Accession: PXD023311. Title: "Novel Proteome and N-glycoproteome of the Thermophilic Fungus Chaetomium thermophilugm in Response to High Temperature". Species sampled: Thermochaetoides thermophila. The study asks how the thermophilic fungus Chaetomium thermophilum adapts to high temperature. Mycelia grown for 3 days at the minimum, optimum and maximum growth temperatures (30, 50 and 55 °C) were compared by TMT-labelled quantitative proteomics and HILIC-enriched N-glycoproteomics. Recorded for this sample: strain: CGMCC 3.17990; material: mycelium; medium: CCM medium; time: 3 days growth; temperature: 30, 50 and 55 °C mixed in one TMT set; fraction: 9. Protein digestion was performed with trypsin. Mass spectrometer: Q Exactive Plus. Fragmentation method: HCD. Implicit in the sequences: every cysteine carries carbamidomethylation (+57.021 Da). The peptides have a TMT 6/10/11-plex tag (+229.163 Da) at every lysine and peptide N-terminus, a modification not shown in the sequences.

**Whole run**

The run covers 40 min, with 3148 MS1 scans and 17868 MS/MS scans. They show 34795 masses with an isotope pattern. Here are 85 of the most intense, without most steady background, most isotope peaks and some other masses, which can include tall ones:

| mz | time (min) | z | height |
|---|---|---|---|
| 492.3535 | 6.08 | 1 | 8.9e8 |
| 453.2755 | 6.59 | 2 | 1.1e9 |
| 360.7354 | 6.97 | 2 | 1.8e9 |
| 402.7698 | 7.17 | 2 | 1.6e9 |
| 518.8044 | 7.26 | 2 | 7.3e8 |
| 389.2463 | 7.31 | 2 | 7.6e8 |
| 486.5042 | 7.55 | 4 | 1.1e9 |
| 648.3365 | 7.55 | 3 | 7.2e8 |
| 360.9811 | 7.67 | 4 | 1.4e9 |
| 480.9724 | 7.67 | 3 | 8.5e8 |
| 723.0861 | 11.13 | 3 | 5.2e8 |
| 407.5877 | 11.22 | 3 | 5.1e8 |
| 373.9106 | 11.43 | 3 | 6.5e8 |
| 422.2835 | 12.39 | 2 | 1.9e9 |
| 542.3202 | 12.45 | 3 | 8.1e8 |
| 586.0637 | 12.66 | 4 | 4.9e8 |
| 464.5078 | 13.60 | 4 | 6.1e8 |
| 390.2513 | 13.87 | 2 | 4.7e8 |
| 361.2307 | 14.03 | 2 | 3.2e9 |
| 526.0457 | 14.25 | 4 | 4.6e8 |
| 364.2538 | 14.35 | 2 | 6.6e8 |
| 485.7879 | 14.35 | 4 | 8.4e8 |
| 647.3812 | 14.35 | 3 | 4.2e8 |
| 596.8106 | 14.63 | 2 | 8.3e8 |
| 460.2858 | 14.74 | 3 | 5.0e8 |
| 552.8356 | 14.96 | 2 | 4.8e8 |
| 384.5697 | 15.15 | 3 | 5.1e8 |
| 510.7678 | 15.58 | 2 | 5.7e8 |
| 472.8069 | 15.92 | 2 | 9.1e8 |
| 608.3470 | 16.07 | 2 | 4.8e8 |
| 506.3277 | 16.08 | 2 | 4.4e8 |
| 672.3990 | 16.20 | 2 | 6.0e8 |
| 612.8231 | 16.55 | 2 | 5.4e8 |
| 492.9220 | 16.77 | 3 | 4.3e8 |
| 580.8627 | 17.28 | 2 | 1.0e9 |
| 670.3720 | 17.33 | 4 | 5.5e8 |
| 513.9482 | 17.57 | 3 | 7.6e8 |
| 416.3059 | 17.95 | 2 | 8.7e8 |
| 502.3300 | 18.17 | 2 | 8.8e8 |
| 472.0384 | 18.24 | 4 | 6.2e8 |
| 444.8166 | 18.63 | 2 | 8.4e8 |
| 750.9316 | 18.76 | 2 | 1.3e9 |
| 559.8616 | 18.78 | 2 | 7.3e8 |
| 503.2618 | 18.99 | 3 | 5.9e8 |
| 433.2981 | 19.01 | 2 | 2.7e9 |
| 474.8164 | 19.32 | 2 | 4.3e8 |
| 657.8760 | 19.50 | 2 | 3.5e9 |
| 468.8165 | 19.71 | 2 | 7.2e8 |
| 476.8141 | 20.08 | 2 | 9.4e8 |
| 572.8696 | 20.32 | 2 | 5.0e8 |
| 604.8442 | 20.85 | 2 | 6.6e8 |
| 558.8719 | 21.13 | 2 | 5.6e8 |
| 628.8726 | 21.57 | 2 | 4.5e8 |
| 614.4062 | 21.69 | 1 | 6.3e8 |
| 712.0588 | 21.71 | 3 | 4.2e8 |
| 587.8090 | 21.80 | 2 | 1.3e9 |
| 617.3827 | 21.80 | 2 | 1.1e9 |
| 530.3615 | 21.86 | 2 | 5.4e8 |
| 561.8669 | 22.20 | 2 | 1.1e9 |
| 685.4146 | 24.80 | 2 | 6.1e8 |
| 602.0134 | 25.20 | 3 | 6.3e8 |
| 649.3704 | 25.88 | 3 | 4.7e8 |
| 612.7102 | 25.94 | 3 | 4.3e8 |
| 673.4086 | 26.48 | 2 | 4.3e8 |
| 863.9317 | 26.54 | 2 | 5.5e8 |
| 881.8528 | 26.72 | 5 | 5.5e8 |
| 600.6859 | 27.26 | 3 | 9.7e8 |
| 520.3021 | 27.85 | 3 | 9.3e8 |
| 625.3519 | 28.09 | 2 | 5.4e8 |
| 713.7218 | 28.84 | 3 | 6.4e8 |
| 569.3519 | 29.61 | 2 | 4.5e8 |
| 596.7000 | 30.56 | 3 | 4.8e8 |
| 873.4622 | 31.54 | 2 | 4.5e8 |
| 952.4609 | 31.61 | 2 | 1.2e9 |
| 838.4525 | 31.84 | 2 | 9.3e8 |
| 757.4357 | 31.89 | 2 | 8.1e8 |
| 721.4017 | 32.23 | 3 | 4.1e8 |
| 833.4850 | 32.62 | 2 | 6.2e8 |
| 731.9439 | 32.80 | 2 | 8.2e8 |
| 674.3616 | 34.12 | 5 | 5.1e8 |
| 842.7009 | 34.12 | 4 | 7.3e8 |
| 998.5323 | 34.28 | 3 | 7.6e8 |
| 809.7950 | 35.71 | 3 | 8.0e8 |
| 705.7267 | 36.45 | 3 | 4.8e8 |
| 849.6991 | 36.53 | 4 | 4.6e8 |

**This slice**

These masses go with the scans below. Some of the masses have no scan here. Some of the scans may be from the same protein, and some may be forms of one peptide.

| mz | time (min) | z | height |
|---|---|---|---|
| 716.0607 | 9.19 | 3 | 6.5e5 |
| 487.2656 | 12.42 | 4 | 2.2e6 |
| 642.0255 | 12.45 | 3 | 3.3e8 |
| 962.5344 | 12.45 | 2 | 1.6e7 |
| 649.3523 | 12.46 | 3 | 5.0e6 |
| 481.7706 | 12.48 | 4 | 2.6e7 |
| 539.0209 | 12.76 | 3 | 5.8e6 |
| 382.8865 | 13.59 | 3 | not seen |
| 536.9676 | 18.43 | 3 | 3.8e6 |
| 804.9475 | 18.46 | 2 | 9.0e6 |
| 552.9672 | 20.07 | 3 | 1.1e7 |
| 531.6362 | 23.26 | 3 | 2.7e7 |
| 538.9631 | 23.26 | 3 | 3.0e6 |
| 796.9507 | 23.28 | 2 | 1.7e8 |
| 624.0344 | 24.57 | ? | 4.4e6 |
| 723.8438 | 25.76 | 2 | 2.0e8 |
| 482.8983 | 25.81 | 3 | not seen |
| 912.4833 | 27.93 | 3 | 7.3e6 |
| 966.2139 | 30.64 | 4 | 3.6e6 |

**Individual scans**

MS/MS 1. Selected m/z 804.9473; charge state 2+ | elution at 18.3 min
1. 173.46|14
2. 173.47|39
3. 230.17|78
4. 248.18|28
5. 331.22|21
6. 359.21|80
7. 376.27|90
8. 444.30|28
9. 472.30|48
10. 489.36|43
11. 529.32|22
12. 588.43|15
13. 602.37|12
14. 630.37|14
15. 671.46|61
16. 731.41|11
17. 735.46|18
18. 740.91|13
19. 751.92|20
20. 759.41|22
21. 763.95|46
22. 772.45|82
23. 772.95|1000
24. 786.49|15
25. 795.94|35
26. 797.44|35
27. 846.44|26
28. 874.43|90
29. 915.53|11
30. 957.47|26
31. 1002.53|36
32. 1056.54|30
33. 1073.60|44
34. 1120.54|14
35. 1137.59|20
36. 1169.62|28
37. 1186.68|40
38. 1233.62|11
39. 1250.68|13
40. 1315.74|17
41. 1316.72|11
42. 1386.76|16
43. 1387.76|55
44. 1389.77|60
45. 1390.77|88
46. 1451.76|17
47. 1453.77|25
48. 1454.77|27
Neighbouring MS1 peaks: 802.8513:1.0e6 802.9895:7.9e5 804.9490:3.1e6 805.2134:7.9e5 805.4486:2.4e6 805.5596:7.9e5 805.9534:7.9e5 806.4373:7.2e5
Interpretation: EIGTEDM(ox)VIK, 99%
From: Succinate--CoA ligase [ADP-forming] subunit beta, mitochondrial (CTHT_0005390, G0RY46, Chaetomium thermophilum)
Assignments:
cleaved tag: 230.17
a1: 331.22
b1: 359.21
y1: 376.27
a2: 444.30
b2: 472.30
y2: 489.36
b3: 529.32
y3: 588.43
a4: 602.37
b4: 630.37
y4-CH4SO: 671.46
a5: 731.41
y4: 735.46
b5: 759.41
precursor-CH4SO²⁺: 772.95
y5-CH4SO: 786.49
precursor-H2O²⁺: 795.94
a6: 846.44
b6: 874.43
y6-CH4SO: 915.53
b7-CH4SO: 957.47
b8-CH4SO: 1056.54
y8-CH4SO: 1073.60
b8: 1120.54
y8: 1137.59
b9-CH4SO: 1169.62
y9-CH4SO: 1186.68
b9: 1233.62
y9: 1250.68

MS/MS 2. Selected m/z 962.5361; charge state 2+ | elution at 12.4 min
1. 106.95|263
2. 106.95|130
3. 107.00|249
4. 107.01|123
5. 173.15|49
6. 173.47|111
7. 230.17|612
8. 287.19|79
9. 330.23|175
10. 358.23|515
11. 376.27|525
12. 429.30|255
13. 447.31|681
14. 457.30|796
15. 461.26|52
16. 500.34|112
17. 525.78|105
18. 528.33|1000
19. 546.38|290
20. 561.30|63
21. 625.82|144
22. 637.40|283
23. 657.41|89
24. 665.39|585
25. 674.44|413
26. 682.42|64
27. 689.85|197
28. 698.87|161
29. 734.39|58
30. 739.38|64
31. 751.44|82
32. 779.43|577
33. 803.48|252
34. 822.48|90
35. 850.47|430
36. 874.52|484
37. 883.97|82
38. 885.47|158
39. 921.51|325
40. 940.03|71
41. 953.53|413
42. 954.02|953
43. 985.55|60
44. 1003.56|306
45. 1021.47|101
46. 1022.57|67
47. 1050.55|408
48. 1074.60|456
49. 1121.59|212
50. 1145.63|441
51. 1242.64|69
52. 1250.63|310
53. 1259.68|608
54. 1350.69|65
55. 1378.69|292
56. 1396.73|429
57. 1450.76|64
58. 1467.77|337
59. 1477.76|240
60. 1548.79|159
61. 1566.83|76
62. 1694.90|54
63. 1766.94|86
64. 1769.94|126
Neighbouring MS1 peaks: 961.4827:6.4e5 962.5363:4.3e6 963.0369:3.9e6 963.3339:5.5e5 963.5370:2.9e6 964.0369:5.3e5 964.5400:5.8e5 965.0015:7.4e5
Interpretation: GAVAHNAAEAEQVAK, 99%
From: Succinate--CoA ligase [ADP-forming] subunit beta, mitochondrial (CTHT_0005390, G0RY46, Chaetomium thermophilum)
Assignments:
cleaved tag: 230.17
b1: 287.19
a2: 330.23
b2: 358.23
y1: 376.27
a3: 429.30
y2: 447.31
b3: 457.30
b8²⁺: 461.26
a4: 500.34
b9²⁺: 525.78
b4: 528.33
y3: 546.38
b10²⁺: 561.30
b11²⁺: 625.82
a5: 637.40
y4-NH3: 657.41
b5: 665.39
y4: 674.44
b12²⁺: 689.85
y11²⁺: 698.87
y12²⁺: 734.39
b13²⁺: 739.38
a6: 751.44
b6: 779.43
y5: 803.48
a7: 822.48
b7: 850.47
y6: 874.52
b8: 921.51
precursor-H2O²⁺: 953.53
precursor-NH3²⁺: 954.02
y7-H2O: 985.55
y7: 1003.56
b9: 1050.55
y8: 1074.60
b10: 1121.59
y9: 1145.63
y10-NH3: 1242.64
b11: 1250.63
y10: 1259.68
a12: 1350.69
b12: 1378.69
y11: 1396.73
y12: 1467.77
b13: 1477.76
b14: 1548.79
y13: 1566.83

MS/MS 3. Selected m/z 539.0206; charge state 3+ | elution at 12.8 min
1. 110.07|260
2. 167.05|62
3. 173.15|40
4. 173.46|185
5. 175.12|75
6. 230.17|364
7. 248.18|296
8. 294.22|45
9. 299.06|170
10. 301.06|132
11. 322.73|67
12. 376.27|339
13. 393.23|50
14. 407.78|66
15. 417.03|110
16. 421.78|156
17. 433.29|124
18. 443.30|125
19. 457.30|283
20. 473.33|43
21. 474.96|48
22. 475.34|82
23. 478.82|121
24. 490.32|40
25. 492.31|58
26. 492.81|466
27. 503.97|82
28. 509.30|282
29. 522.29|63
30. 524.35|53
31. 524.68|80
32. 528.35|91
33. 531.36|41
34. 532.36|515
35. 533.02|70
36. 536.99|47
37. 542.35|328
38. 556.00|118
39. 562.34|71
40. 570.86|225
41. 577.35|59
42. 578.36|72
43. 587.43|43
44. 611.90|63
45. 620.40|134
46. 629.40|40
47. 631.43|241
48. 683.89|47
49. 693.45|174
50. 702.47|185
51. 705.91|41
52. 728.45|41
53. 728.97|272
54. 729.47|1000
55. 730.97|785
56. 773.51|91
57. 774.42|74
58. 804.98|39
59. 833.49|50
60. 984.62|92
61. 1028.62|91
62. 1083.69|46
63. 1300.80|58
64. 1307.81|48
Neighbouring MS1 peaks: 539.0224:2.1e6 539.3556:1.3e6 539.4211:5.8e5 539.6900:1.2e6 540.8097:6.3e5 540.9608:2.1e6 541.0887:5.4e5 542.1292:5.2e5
Interpretation: KGPTAAVGVK, 99%
From: Succinate--CoA ligase [ADP-forming] subunit beta, mitochondrial (CTHT_0005390, G0RY46, Chaetomium thermophilum)
Assignments:
cleaved tag: 230.17
b1²⁺: 294.22
b2²⁺: 322.73
y1: 376.27
b4²⁺: 421.78
b5²⁺: 457.30
y2: 475.34
b6²⁺: 492.81
y3: 532.36
precursor-H2O³⁺: 533.02
b7²⁺: 542.35
b8-NH3²⁺: 562.34
b8²⁺: 570.86
b1: 587.43
b9²⁺: 620.40
y4: 631.43
y5: 702.47
y6: 773.51
b6: 984.62
y9: 1028.62
b7: 1083.69

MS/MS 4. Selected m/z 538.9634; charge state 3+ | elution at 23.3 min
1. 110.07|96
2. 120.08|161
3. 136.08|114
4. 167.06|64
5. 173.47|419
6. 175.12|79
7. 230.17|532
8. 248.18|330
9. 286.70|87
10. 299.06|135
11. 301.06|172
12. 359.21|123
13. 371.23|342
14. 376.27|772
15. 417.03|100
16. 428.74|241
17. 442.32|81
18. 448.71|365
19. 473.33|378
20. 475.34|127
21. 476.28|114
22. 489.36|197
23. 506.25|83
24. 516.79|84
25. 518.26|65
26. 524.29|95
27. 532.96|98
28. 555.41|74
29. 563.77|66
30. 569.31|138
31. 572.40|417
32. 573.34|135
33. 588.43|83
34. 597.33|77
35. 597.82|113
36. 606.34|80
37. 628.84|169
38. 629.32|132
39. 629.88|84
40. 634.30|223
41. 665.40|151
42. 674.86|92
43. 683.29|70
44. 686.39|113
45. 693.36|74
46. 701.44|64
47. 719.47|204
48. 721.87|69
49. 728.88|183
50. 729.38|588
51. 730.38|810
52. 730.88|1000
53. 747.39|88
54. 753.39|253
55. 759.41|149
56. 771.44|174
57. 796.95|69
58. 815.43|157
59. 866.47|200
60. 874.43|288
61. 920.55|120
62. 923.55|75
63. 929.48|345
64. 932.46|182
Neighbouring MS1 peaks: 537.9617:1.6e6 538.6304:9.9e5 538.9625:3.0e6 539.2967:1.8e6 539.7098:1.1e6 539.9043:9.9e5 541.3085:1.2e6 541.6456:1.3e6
Relative to scan 1, the neutral mass is about 5.99 Da heavier. Recurring here: that scan's b1, b5, y1, y2 and y3.
Interpretation: EIGTEDMVIK with a sodium ion in place of a proton (+21.982 Da); the site is not settled, 90%
From: Succinate--CoA ligase [ADP-forming] subunit beta, mitochondrial (CTHT_0005390, G0RY46, Chaetomium thermophilum)
Assignments:
cleaved tag: 230.17
b1: 359.21
y1: 376.27
y5²⁺: 428.74
y2: 489.36
precursor-H2O³⁺: 532.96
y3: 588.43
y9²⁺: 628.84
y4: 719.47
b5: 759.41

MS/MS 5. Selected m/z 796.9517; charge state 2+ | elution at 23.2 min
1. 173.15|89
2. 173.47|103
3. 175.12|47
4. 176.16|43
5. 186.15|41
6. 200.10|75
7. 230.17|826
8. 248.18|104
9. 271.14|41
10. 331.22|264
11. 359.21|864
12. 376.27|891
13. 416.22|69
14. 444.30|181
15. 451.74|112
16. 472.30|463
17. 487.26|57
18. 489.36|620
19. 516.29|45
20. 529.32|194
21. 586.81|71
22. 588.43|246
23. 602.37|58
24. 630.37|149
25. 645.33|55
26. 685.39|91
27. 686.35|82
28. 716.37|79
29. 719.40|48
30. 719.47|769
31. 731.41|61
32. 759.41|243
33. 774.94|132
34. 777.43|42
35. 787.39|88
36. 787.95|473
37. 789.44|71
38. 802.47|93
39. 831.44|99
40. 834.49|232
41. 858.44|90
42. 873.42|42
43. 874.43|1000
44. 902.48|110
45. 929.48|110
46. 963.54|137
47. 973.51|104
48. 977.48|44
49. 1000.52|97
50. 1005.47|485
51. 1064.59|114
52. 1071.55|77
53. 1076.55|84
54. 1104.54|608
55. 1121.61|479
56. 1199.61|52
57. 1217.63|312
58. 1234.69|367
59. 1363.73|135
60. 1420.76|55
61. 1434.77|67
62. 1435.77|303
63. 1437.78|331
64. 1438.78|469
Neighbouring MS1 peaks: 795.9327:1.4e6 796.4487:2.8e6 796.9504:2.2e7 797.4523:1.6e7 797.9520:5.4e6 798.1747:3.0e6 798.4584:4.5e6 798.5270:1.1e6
Compared with scan 1, this peptide measures about 15.99 Da lighter. The peaks in common include that scan's b2, b3, b4, b5, b6, y1, y2 and y3. Shifted by that mass: scan 1's b8 to 1104.54, b9 to 1217.63, y4 to 719.47, y8 to 1121.61, y9 to 1234.69.
Interpretation: EIGTEDMVIK, 99%
From: Succinate--CoA ligase [ADP-forming] subunit beta, mitochondrial (CTHT_0005390, G0RY46, Chaetomium thermophilum)
Assignments:
cleaved tag: 230.17
a1: 331.22
b1: 359.21
y1: 376.27
a2: 444.30
b2: 472.30
y2: 489.36
b3: 529.32
y3: 588.43
a4: 602.37
b4: 630.37
y4: 719.47
a5: 731.41
b5: 759.41
precursor-H2O²⁺: 787.95
y5: 834.49
b6: 874.43
y6: 963.54
a7: 977.48
b7: 1005.47
y7: 1064.59
a8: 1076.55
b8: 1104.54
y8: 1121.61
b9-H2O: 1199.61
b9: 1217.63
y9: 1234.69

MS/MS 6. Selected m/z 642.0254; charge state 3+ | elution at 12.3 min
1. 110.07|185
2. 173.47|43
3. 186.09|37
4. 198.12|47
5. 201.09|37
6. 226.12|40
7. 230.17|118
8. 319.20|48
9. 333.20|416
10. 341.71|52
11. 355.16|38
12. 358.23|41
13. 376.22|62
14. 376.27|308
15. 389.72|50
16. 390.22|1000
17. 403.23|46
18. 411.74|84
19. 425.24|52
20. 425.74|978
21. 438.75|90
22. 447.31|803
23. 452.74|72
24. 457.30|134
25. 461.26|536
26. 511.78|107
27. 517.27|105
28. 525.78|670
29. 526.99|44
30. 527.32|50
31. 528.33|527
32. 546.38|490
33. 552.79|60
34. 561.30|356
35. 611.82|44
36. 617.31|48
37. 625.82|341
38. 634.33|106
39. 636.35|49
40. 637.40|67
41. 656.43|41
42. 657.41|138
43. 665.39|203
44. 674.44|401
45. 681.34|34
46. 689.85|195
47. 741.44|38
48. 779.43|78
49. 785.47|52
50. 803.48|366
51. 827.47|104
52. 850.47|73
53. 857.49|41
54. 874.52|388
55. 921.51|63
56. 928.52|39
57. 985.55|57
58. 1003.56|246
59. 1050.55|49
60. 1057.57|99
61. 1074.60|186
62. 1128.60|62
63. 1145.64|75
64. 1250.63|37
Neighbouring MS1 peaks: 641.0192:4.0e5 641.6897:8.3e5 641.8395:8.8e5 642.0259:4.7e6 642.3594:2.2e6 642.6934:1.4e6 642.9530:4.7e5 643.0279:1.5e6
The same neutral mass as scan 2, in a different charge state and at about the same time. Recurring here: that scan's y2, y3, y4, y5, y6, y7, y8 and y9.
Interpretation: GAVAHNAAEAEQVAK, 99%
From: Succinate--CoA ligase [ADP-forming] subunit beta, mitochondrial (CTHT_0005390, G0RY46, Chaetomium thermophilum)
Assignments:
immonium H: 110.07
int. NA: 186.09
int. AE: 201.09
cleaved tag: 230.17
b5²⁺: 333.20
b2: 358.23
y1: 376.27
b6²⁺: 390.22
b7²⁺: 425.74
y2: 447.31
b8-NH3²⁺: 452.74
b3: 457.30
b8²⁺: 461.26
b9-NH3²⁺: 517.27
b9²⁺: 525.78
b4: 528.33
y3: 546.38
b10-NH3²⁺: 552.79
b10²⁺: 561.30
b11-NH3²⁺: 617.31
b11²⁺: 625.82
precursor-NH3³⁺: 636.35
a5: 637.40
y4-H2O: 656.43
y4-NH3: 657.41
b5: 665.39
y4: 674.44
b12-NH3²⁺: 681.34
b12²⁺: 689.85
b6: 779.43
y5-H2O: 785.47
y5: 803.48
b7: 850.47
y6-NH3: 857.49
y6: 874.52
b8: 921.51
y7-H2O: 985.55
y7: 1003.56
b9: 1050.55
y8-NH3: 1057.57
y8: 1074.60
y9-NH3: 1128.60
y9: 1145.64
b11: 1250.63

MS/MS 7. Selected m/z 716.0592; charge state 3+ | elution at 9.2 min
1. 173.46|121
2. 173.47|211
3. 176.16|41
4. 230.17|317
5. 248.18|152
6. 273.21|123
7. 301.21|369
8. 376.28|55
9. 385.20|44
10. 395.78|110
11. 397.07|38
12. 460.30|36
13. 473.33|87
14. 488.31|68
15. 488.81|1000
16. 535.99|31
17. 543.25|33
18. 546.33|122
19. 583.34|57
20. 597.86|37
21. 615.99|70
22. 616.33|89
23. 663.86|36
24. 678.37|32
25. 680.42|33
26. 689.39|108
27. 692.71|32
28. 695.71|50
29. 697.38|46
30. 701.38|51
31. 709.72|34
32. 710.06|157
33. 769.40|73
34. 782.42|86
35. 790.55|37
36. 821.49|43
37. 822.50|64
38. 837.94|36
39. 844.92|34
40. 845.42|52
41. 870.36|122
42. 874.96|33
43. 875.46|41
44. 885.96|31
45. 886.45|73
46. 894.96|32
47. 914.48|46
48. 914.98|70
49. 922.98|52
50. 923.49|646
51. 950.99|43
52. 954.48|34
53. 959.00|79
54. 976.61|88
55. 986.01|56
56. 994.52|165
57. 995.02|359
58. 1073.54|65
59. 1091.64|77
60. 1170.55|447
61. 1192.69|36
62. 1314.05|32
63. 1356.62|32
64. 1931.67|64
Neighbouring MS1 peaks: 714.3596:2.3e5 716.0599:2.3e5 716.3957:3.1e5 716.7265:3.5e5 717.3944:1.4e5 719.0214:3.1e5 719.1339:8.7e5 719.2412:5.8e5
Interpretation: APGQGEGQTN(deam)GEGKK, 99%
From: Succinate--CoA ligase [ADP-forming] subunit beta, mitochondrial (CTHT_0005390, G0RY46, Chaetomium thermophilum)
Assignments:
cleaved tag: 230.17
a1: 273.21
b1: 301.21
y1: 376.28
y3²⁺: 395.78
y4²⁺: 460.30
y5²⁺: 488.81
y6²⁺: 546.33
b4: 583.34
y14³⁺: 615.99
y14³⁺ isotope: 616.33
y9²⁺: 689.39
precursor-H2O³⁺: 710.06
b6: 769.40
y11²⁺: 782.42
y3: 790.55
y12-NH3²⁺: 837.94
y13²⁺: 874.96
y13²⁺ isotope: 875.46
b14²⁺: 885.96
y14-H2O²⁺: 914.48
y14-NH3²⁺: 914.98
y14²⁺: 923.49
b8: 954.48
y5: 976.61
y6: 1091.64
b10: 1170.55
y7: 1192.69
b12: 1356.62

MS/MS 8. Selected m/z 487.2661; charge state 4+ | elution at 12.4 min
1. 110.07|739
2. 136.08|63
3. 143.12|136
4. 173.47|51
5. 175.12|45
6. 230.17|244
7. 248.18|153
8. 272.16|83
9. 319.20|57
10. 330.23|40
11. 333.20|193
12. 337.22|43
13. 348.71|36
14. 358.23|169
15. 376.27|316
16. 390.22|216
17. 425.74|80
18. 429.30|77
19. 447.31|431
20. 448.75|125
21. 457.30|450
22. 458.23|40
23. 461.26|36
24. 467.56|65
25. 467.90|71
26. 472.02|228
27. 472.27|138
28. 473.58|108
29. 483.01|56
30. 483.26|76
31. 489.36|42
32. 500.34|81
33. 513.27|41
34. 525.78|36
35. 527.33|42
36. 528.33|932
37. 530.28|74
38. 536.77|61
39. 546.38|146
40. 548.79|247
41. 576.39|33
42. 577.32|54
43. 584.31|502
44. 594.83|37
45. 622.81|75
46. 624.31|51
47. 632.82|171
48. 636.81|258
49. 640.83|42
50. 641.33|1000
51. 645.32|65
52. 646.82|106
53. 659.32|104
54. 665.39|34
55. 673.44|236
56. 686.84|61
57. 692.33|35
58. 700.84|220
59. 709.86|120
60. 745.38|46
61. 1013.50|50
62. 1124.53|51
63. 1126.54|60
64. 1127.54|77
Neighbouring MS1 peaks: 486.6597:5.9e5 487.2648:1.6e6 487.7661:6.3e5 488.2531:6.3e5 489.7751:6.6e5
Against scan 2, the neutral mass is about 21.98 Da heavier. Shared peaks include that scan's b3, b4, b5, b8²⁺, b9²⁺, y1, y2 and y3. Shifted by that mass, divided by the ion's charge: scan 2's b11²⁺ to 636.81, b12²⁺ to 700.84, y11²⁺ to 709.86, y12²⁺ to 745.38.
Interpretation: GAVAHNAAEAEQVAK, carrying a sodium ion in place of a proton (+21.982 Da) at an undetermined site, 90%
From: Succinate--CoA ligase [ADP-forming] subunit beta, mitochondrial (CTHT_0005390, G0RY46, Chaetomium thermophilum)
Assignments:
immonium H: 110.07
cleaved tag: 230.17
a2: 330.23
b5²⁺: 333.20
b2: 358.23
y1: 376.27
b6²⁺: 390.22
b7²⁺: 425.74
a3: 429.30
y2: 447.31
y6²⁺: 448.75
b3: 457.30
b8²⁺: 461.26
y11³⁺: 473.58
precursor-NH3⁴⁺: 483.01
precursor-NH3⁴⁺ isotope: 483.26
a4: 500.34
y7²⁺: 513.27
b9²⁺: 525.78
b4: 528.33
y13³⁺: 530.28
y3: 546.38
y8²⁺: 548.79
y9²⁺: 584.31
y10-NH3²⁺: 632.82
b11²⁺: 636.81
y10²⁺: 641.33
b5: 665.39
b12-NH3²⁺: 692.33
b12²⁺: 700.84
y11²⁺: 709.86
y12²⁺: 745.38

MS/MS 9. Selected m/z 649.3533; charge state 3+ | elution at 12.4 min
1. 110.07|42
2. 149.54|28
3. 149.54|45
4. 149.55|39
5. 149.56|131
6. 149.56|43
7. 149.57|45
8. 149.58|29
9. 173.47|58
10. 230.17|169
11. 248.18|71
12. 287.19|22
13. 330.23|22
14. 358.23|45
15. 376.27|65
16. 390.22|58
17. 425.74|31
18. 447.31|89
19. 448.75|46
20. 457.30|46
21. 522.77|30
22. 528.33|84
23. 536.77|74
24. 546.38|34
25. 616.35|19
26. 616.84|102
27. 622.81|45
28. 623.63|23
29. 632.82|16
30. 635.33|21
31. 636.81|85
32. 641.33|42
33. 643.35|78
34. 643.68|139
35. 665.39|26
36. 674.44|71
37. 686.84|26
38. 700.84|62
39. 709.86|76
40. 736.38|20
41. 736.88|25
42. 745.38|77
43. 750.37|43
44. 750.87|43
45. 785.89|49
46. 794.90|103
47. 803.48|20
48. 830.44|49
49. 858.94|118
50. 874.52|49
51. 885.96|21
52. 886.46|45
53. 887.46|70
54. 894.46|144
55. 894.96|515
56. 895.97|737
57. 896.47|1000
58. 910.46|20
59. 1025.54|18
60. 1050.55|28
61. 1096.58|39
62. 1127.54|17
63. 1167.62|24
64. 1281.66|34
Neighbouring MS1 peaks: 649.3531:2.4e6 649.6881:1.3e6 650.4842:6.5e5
The same neutral mass as scan 8, in a different charge state and at about the same time. A modification may sit on another residue here, which would move the fragments between the two sites. Recurring here: that scan's b11²⁺, b12²⁺, y1, y2, y3, y10²⁺, y11²⁺ and y12²⁺.
Interpretation: GAVAHNAAEAEQVAK and a sodium ion in place of a proton (+21.982 Da), position not fixed by the fragments, 90%
From: Succinate--CoA ligase [ADP-forming] subunit beta, mitochondrial (CTHT_0005390, G0RY46, Chaetomium thermophilum)
Assignments:
immonium H: 110.07
cleaved tag: 230.17
b1: 287.19
a2: 330.23
b2: 358.23
y1: 376.27
b6²⁺: 390.22
b7²⁺: 425.74
y2: 447.31
b3: 457.30
b4: 528.33
b9²⁺: 536.77
y3: 546.38
y10-NH3²⁺: 632.82
b11²⁺: 636.81
y10²⁺: 641.33
precursor-H2O³⁺: 643.35
precursor-NH3³⁺: 643.68
b5: 665.39
y4: 674.44
b12²⁺: 700.84
y11²⁺: 709.86
y12-H2O²⁺: 736.38
y12-H2O²⁺ isotope: 736.88
y12²⁺: 745.38
b13²⁺: 750.37
b13²⁺ isotope: 750.87
b14²⁺: 785.89
y5: 803.48
y14²⁺: 830.44
y6: 874.52
y7: 1025.54
y8: 1096.58
y9: 1167.62
y10: 1281.66

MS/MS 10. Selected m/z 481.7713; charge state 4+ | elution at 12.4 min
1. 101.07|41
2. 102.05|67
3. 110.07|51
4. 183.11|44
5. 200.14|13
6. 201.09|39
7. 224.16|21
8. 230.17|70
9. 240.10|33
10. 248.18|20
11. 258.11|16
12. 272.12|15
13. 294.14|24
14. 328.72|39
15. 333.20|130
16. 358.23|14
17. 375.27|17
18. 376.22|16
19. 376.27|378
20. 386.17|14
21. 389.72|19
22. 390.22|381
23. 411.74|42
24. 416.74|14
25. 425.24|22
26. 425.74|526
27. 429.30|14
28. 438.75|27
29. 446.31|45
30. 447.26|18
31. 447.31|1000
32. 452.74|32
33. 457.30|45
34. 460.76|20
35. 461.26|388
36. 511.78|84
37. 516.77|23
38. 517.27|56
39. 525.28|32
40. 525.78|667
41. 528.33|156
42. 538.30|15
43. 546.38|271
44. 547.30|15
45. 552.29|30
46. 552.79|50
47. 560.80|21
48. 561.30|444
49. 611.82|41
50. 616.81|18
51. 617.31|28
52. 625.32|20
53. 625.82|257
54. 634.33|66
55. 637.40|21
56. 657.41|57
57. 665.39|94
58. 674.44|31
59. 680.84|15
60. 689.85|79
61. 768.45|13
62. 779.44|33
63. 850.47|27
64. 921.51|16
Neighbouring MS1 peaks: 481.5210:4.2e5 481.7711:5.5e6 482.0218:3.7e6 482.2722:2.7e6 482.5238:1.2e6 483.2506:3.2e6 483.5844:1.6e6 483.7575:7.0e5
Same neutral mass as scan 2, in a different charge state and at about the same time. The peaks in common include scan 2's b9²⁺, b10²⁺, b11²⁺, b12²⁺, y1, y2, y3 and y4.
Interpretation: GAVAHNAAEAEQVAK, 99%
From: Succinate--CoA ligase [ADP-forming] subunit beta, mitochondrial (CTHT_0005390, G0RY46, Chaetomium thermophilum)
Assignments:
immonium Q: 101.07
immonium E: 102.05
immonium H: 110.07
int. AE: 201.09
y2²⁺: 224.16
cleaved tag: 230.17
int. EQ-H2O: 240.10
int. EQ: 258.11
int. AAE: 272.12
b5²⁺: 333.20
b2: 358.23
y1: 376.27
int. NAAE: 386.17
b6²⁺: 390.22
b7-H2O²⁺: 416.74
b7²⁺: 425.74
a3: 429.30
y2: 447.31
b8-NH3²⁺: 452.74
b3: 457.30
b8²⁺: 461.26
b9-H2O²⁺: 516.77
b9-NH3²⁺: 517.27
b9²⁺: 525.78
b4: 528.33
y3: 546.38
b10-H2O²⁺: 552.29
b10-NH3²⁺: 552.79
b10²⁺: 561.30
b11-H2O²⁺: 616.81
b11-NH3²⁺: 617.31
b11²⁺: 625.82
a5: 637.40
y4-NH3: 657.41
b5: 665.39
y4: 674.44
b12-H2O²⁺: 680.84
b12²⁺: 689.85
b6: 779.44
b7: 850.47
b8: 921.51

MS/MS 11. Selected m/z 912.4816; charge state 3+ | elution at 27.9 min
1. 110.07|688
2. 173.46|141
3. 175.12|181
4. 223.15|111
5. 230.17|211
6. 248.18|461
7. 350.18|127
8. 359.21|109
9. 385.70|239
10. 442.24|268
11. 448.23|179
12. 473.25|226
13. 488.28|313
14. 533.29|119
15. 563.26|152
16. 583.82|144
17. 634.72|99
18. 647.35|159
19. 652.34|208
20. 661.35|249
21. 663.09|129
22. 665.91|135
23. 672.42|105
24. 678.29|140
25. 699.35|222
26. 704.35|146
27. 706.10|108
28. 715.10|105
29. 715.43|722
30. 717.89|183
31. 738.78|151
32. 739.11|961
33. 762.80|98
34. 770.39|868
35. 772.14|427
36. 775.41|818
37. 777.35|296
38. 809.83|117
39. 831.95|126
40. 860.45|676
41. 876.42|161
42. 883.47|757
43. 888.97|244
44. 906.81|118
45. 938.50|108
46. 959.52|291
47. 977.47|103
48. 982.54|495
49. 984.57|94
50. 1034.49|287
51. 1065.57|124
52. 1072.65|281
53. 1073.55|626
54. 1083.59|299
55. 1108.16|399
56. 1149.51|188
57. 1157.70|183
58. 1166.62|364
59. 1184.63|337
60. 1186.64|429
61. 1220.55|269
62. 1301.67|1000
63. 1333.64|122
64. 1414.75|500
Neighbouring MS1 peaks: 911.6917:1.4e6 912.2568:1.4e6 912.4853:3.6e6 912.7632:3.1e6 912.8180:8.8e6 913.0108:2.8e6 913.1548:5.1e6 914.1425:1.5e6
Interpretation: ENPEAIVTTHIDINVGVTDEIAR, 99%
From: Succinate--CoA ligase [ADP-forming] subunit beta, mitochondrial (CTHT_0005390, G0RY46, Chaetomium thermophilum)
Assignments:
immonium H: 110.07
y1: 175.12
cleaved tag: 230.17
b1: 359.21
b2: 473.25
y4: 488.28
b10-H2O²⁺: 652.34
b10²⁺: 661.35
b4: 699.35
y6: 704.35
b11²⁺: 717.89
b5: 770.39
b12²⁺: 775.41
b13²⁺: 831.95
y8: 860.45
b6: 883.47
b14²⁺: 888.97
precursor-NH3³⁺: 906.81
b15²⁺: 938.50
y9: 959.52
b7: 982.54
b8-H2O: 1065.57
y10: 1073.55
b8: 1083.59
b9-H2O: 1166.62
b9: 1184.63
y11: 1186.64
y12: 1301.67
y13: 1414.75

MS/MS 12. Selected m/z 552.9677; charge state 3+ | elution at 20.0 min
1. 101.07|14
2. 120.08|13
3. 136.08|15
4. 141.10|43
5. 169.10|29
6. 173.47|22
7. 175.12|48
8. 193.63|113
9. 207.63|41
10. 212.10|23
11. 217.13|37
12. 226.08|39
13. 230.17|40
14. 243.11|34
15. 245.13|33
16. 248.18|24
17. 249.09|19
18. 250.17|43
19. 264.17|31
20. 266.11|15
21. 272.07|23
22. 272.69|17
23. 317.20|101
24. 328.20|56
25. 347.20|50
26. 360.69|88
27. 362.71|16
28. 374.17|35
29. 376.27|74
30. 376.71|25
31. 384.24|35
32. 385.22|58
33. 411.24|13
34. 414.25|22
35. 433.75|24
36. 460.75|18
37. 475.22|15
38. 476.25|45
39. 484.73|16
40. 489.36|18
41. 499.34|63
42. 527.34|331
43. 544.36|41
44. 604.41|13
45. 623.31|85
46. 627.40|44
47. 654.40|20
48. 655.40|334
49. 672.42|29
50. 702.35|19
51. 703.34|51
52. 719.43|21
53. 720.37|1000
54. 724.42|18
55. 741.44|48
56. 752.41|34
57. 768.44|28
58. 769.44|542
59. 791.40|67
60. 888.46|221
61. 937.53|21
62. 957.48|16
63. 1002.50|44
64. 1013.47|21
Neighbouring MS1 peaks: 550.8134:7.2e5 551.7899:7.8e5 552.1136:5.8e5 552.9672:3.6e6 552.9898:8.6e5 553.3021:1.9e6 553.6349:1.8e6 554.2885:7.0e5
Interpretation: SLPQNNDGTRAVR, 35%
From: Trafficking protein particle complex subunit 12 (CTHT_0035990, G0S734, Chaetomium thermophilum), if the peptide is right
Assignments:
immonium Q: 101.07
y1: 175.12
cleaved tag: 230.17
b1: 317.20
a3: 499.34
b3: 527.34
a4: 627.40
b4: 655.40
a5: 741.44
b5-NH3: 752.41
b5: 769.44
y8: 888.46
y9: 1002.50

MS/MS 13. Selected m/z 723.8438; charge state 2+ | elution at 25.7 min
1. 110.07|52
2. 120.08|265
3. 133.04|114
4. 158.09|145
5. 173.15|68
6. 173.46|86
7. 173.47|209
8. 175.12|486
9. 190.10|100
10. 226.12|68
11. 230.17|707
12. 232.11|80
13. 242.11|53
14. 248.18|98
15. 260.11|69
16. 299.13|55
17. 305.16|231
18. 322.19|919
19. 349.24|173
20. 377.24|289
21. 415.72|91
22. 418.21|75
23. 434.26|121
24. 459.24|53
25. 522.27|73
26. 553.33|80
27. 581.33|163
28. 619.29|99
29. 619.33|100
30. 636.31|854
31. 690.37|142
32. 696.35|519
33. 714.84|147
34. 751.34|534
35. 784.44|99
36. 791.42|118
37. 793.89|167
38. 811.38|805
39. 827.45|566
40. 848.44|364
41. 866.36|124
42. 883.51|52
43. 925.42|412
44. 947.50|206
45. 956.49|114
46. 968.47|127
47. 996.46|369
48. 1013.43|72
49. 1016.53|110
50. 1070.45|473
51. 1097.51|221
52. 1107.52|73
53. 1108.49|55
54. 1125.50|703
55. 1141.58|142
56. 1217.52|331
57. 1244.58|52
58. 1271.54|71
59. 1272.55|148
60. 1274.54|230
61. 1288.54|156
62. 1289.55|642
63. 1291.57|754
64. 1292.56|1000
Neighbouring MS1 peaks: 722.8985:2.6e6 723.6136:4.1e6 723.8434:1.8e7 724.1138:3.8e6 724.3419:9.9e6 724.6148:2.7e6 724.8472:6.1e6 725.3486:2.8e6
Interpretation: FGFDDNAEFR, 99%
From: Succinate--CoA ligase [ADP-forming] subunit beta, mitochondrial (CTHT_0005390, G0RY46, Chaetomium thermophilum)
Assignments:
immonium F: 120.08
y1-NH3: 158.09
y1: 175.12
cleaved tag: 230.17
y2-NH3: 305.16
y2: 322.19
a1: 349.24
b1: 377.24
b2: 434.26
y4: 522.27
a3: 553.33
b3: 581.33
y5-NH3: 619.29
y5: 636.31
b4: 696.35
precursor-H2O²⁺: 714.84
y6: 751.34
b5: 811.38
y7: 866.36
b6: 925.42
a7: 968.47
b7: 996.46
y8: 1013.43
y9: 1070.45
a8: 1097.51
b8: 1125.50

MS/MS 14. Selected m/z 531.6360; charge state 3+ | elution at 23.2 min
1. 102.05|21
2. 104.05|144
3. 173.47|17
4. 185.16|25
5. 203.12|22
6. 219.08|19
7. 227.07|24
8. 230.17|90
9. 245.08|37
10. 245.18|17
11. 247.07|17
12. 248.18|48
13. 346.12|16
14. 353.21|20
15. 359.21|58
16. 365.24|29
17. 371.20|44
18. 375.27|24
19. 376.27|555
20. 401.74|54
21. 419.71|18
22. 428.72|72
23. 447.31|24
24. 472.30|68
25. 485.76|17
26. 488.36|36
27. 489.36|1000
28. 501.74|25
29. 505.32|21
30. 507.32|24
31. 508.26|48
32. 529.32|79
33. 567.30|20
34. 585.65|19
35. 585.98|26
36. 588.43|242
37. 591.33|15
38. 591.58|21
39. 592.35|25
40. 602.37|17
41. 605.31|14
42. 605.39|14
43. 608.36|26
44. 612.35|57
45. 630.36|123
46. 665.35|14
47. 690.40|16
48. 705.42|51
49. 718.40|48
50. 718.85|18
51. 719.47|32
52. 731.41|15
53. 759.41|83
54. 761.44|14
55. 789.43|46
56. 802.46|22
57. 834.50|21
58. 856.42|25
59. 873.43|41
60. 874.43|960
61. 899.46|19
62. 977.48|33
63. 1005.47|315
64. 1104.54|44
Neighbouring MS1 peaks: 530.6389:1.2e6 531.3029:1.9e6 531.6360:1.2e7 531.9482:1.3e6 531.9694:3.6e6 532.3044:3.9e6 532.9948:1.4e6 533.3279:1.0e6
The same neutral mass as scan 5, in a different charge state and at about the same time. Recurring here: scan 5's b6, b7, b8, y1, y2, y3, y4 and y5.
Interpretation: EIGTEDMVIK, 99%
From: Succinate--CoA ligase [ADP-forming] subunit beta, mitochondrial (CTHT_0005390, G0RY46, Chaetomium thermophilum)
Assignments:
immonium E: 102.05
immonium M: 104.05
int. DM-CO: 219.08
int. ED-H2O: 227.07
cleaved tag: 230.17
int. ED: 245.08
y2²⁺: 245.18
int. DM: 247.07
int. TED: 346.12
b1: 359.21
y1: 376.27
b2: 472.30
y2: 489.36
b3: 529.32
y3: 588.43
a4: 602.37
b4-H2O: 612.35
b4: 630.36
y4: 719.47
a5: 731.41
b5: 759.41
y5: 834.50
b6-H2O: 856.42
b6: 874.43
a7: 977.48
b7: 1005.47
b8: 1104.54
Probable second peptide in the scan: DYPLAPPTMK, 3+, precursor 530.97. Ions: y2 507.32, b2 508.26, b3 605.31, y3 608.36, y4 705.42, b4 718.40, b5 789.43

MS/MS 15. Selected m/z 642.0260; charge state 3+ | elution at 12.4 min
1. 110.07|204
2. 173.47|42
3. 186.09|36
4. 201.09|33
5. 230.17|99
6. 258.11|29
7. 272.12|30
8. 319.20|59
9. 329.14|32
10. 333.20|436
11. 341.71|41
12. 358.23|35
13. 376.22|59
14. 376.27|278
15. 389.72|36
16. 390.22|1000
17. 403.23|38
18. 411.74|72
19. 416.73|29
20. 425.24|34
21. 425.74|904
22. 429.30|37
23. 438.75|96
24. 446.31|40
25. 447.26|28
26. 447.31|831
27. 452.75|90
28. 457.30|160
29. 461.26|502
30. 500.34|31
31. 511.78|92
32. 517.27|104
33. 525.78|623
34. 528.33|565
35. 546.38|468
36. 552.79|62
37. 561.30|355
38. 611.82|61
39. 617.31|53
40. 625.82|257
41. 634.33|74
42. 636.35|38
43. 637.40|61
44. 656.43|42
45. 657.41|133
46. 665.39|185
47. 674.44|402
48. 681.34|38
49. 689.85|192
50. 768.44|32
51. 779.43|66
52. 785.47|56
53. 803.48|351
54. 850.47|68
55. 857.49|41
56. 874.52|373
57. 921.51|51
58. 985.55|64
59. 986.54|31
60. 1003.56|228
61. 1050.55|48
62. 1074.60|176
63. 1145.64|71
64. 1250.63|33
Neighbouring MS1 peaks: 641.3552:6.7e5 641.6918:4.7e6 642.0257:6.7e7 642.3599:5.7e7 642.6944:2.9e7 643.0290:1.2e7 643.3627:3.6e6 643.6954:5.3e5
Same neutral mass as scan 10, at another charge and at about the same time. Shared peaks include that scan's b9²⁺, b10²⁺, b11²⁺, b12²⁺, y1, y2, y3 and y4.
Interpretation: GAVAHNAAEAEQVAK, 99%
From: Succinate--CoA ligase [ADP-forming] subunit beta, mitochondrial (CTHT_0005390, G0RY46, Chaetomium thermophilum)
Assignments:
immonium H: 110.07
int. NA: 186.09
int. AE: 201.09
cleaved tag: 230.17
int. EQ: 258.11
int. AAE: 272.12
int. AEQ: 329.14
b5²⁺: 333.20
b2: 358.23
y1: 376.27
b6²⁺: 390.22
b7-H2O²⁺: 416.73
b7²⁺: 425.74
a3: 429.30
y2: 447.31
b8-NH3²⁺: 452.75
b3: 457.30
b8²⁺: 461.26
a4: 500.34
b9-NH3²⁺: 517.27
b9²⁺: 525.78
b4: 528.33
y3: 546.38
b10-NH3²⁺: 552.79
b10²⁺: 561.30
b11-NH3²⁺: 617.31
b11²⁺: 625.82
precursor-NH3³⁺: 636.35
a5: 637.40
y4-H2O: 656.43
y4-NH3: 657.41
b5: 665.39
y4: 674.44
b12-NH3²⁺: 681.34
b12²⁺: 689.85
b6: 779.43
y5-H2O: 785.47
y5: 803.48
b7: 850.47
y6-NH3: 857.49
y6: 874.52
b8: 921.51
y7-H2O: 985.55
y7-NH3: 986.54
y7: 1003.56
b9: 1050.55
y8: 1074.60
y9: 1145.64
b11: 1250.63

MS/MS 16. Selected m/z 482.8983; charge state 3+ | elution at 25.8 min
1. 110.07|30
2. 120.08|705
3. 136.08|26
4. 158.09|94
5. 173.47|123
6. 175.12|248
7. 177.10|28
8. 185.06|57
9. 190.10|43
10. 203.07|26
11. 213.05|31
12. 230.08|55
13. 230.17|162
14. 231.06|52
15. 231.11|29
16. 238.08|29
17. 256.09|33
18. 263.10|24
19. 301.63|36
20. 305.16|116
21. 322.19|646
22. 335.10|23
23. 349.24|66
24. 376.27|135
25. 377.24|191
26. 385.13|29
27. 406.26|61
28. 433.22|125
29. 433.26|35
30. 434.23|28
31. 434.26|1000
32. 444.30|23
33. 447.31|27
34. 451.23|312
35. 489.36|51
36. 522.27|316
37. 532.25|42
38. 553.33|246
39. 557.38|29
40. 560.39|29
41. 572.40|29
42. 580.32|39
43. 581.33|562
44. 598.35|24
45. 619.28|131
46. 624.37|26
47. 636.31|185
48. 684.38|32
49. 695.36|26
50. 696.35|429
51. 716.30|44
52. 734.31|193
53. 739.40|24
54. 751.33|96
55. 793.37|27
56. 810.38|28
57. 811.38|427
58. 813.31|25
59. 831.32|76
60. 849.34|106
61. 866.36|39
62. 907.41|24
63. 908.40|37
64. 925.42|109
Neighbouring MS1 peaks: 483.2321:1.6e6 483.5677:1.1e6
The same neutral mass as scan 13, in a different charge state and at about the same time. Shared peaks include scan 13's b5, b6, y1, y2, y4, y5, y6 and y7.
Interpretation: FGFDDNAEFR, 99%
From: Succinate--CoA ligase [ADP-forming] subunit beta, mitochondrial (CTHT_0005390, G0RY46, Chaetomium thermophilum)
Assignments:
immonium F: 120.08
y1-NH3: 158.09
y1: 175.12
int. DD-CO: 203.07
int. DN: 230.08
cleaved tag: 230.17
int. DD: 231.06
int. FD: 263.10
y2-NH3: 305.16
y2: 322.19
a1: 349.24
b1: 377.24
a2: 406.26
y3-H2O: 433.22
b2: 434.26
y3: 451.23
y4: 522.27
a3: 553.33
b3: 581.33
y5-NH3: 619.28
y5: 636.31
b4: 696.35
y6-NH3: 734.31
y6: 751.33
b5-H2O: 793.37
b5: 811.38
y7-NH3: 849.34
y7: 866.36
b6-H2O: 907.41
b6-NH3: 908.40
b6: 925.42

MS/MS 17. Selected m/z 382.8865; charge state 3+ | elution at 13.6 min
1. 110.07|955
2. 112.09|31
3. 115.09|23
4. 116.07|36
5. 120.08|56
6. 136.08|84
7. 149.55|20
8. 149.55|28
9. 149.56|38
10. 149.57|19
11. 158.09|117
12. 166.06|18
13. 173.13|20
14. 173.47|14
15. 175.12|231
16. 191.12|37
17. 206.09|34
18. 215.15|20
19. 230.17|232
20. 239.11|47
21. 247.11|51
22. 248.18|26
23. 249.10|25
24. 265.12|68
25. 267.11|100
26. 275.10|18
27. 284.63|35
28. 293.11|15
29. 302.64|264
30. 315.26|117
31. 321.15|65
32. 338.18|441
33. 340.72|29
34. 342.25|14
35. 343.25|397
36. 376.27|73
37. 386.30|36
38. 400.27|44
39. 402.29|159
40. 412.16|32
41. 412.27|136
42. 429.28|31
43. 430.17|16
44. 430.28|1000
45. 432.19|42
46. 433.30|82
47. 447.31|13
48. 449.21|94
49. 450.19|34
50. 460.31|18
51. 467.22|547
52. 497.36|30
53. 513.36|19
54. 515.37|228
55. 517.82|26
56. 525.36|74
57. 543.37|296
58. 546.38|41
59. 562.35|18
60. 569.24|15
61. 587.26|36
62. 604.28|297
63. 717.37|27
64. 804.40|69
Interpretation: LSIHEYR, 99%
From: Succinate--CoA ligase [ADP-forming] subunit beta, mitochondrial (CTHT_0005390, G0RY46, Chaetomium thermophilum)
Assignments:
immonium H: 110.07
immonium R-NH3: 112.09
immonium Y: 136.08
y1-NH3: 158.09
y1: 175.12
cleaved tag: 230.17
int. HE-CO: 239.11
int. HE-H2O: 249.10
int. EY-CO: 265.12
int. HE: 267.11
int. EY-H2O: 275.10
int. EY: 293.11
y4²⁺: 302.64
a1: 315.26
y2-NH3: 321.15
y2: 338.18
b4²⁺: 340.72
b1: 343.25
a2: 402.29
b2-H2O: 412.27
b2: 430.28
y3-H2O: 449.21
y3: 467.22
a3: 515.37
b3-H2O: 525.36
b3: 543.37
y4-NH3: 587.26
y4: 604.28
y5: 717.37
y6: 804.40

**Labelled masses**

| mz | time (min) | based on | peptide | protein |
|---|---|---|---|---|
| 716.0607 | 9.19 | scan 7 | APGQGEGQTN(deam)GEGKK | Succinate--CoA ligase [ADP-forming] subunit beta, mitochondrial (G0RY46) |
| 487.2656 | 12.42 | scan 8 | GAVAHNAAEAEQVAK with a sodium ion in place of a proton (+21.982 Da); the site is not settled | Succinate--CoA ligase [ADP-forming] subunit beta, mitochondrial (G0RY46) |
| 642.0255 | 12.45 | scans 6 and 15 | GAVAHNAAEAEQVAK | Succinate--CoA ligase [ADP-forming] subunit beta, mitochondrial (G0RY46) |
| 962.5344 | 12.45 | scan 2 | GAVAHNAAEAEQVAK | Succinate--CoA ligase [ADP-forming] subunit beta, mitochondrial (G0RY46) |
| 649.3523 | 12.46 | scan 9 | GAVAHNAAEAEQVAK and a sodium ion in place of a proton (+21.982 Da), position not fixed by the fragments | Succinate--CoA ligase [ADP-forming] subunit beta, mitochondrial (G0RY46) |
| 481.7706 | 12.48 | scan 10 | GAVAHNAAEAEQVAK | Succinate--CoA ligase [ADP-forming] subunit beta, mitochondrial (G0RY46) |
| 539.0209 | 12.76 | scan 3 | KGPTAAVGVK | Succinate--CoA ligase [ADP-forming] subunit beta, mitochondrial (G0RY46) |
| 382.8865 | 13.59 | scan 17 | LSIHEYR | Succinate--CoA ligase [ADP-forming] subunit beta, mitochondrial (G0RY46) |
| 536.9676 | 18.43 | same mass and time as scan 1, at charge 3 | EIGTEDM(ox)VIK | Succinate--CoA ligase [ADP-forming] subunit beta, mitochondrial (G0RY46) |
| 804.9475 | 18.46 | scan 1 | EIGTEDM(ox)VIK | Succinate--CoA ligase [ADP-forming] subunit beta, mitochondrial (G0RY46) |
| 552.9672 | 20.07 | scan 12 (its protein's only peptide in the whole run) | SLPQNNDGTRAVR (only a guess) | Trafficking protein particle complex subunit 12 (G0S734), if the peptide is right (rests on one peptide) |
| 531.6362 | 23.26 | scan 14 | EIGTEDMVIK | Succinate--CoA ligase [ADP-forming] subunit beta, mitochondrial (G0RY46) |
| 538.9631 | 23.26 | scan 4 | EIGTEDMVIK + a sodium ion in place of a proton (+21.982 Da) (site open) | Succinate--CoA ligase [ADP-forming] subunit beta, mitochondrial (G0RY46) |
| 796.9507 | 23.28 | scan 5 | EIGTEDMVIK | Succinate--CoA ligase [ADP-forming] subunit beta, mitochondrial (G0RY46) |
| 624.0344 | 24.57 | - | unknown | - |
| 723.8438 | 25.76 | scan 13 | FGFDDNAEFR | Succinate--CoA ligase [ADP-forming] subunit beta, mitochondrial (G0RY46) |
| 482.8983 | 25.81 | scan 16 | FGFDDNAEFR | Succinate--CoA ligase [ADP-forming] subunit beta, mitochondrial (G0RY46) |
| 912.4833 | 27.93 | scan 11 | ENPEAIVTTHIDINVGVTDEIAR | Succinate--CoA ligase [ADP-forming] subunit beta, mitochondrial (G0RY46) |
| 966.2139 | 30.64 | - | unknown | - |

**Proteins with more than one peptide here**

- Scans 1, 2, 3, 4, 5, 6, 7, 8, 9, 10, 11, 13, 14, 15, 16 and 17: 7 peptides of Succinate--CoA ligase [ADP-forming] subunit beta, mitochondrial (CTHT_0005390, G0RY46, Chaetomium thermophilum). These scans cover residues 174-183, 278-292, 480-486, 501-525, 625-647 and 702-711 of its 890 residues.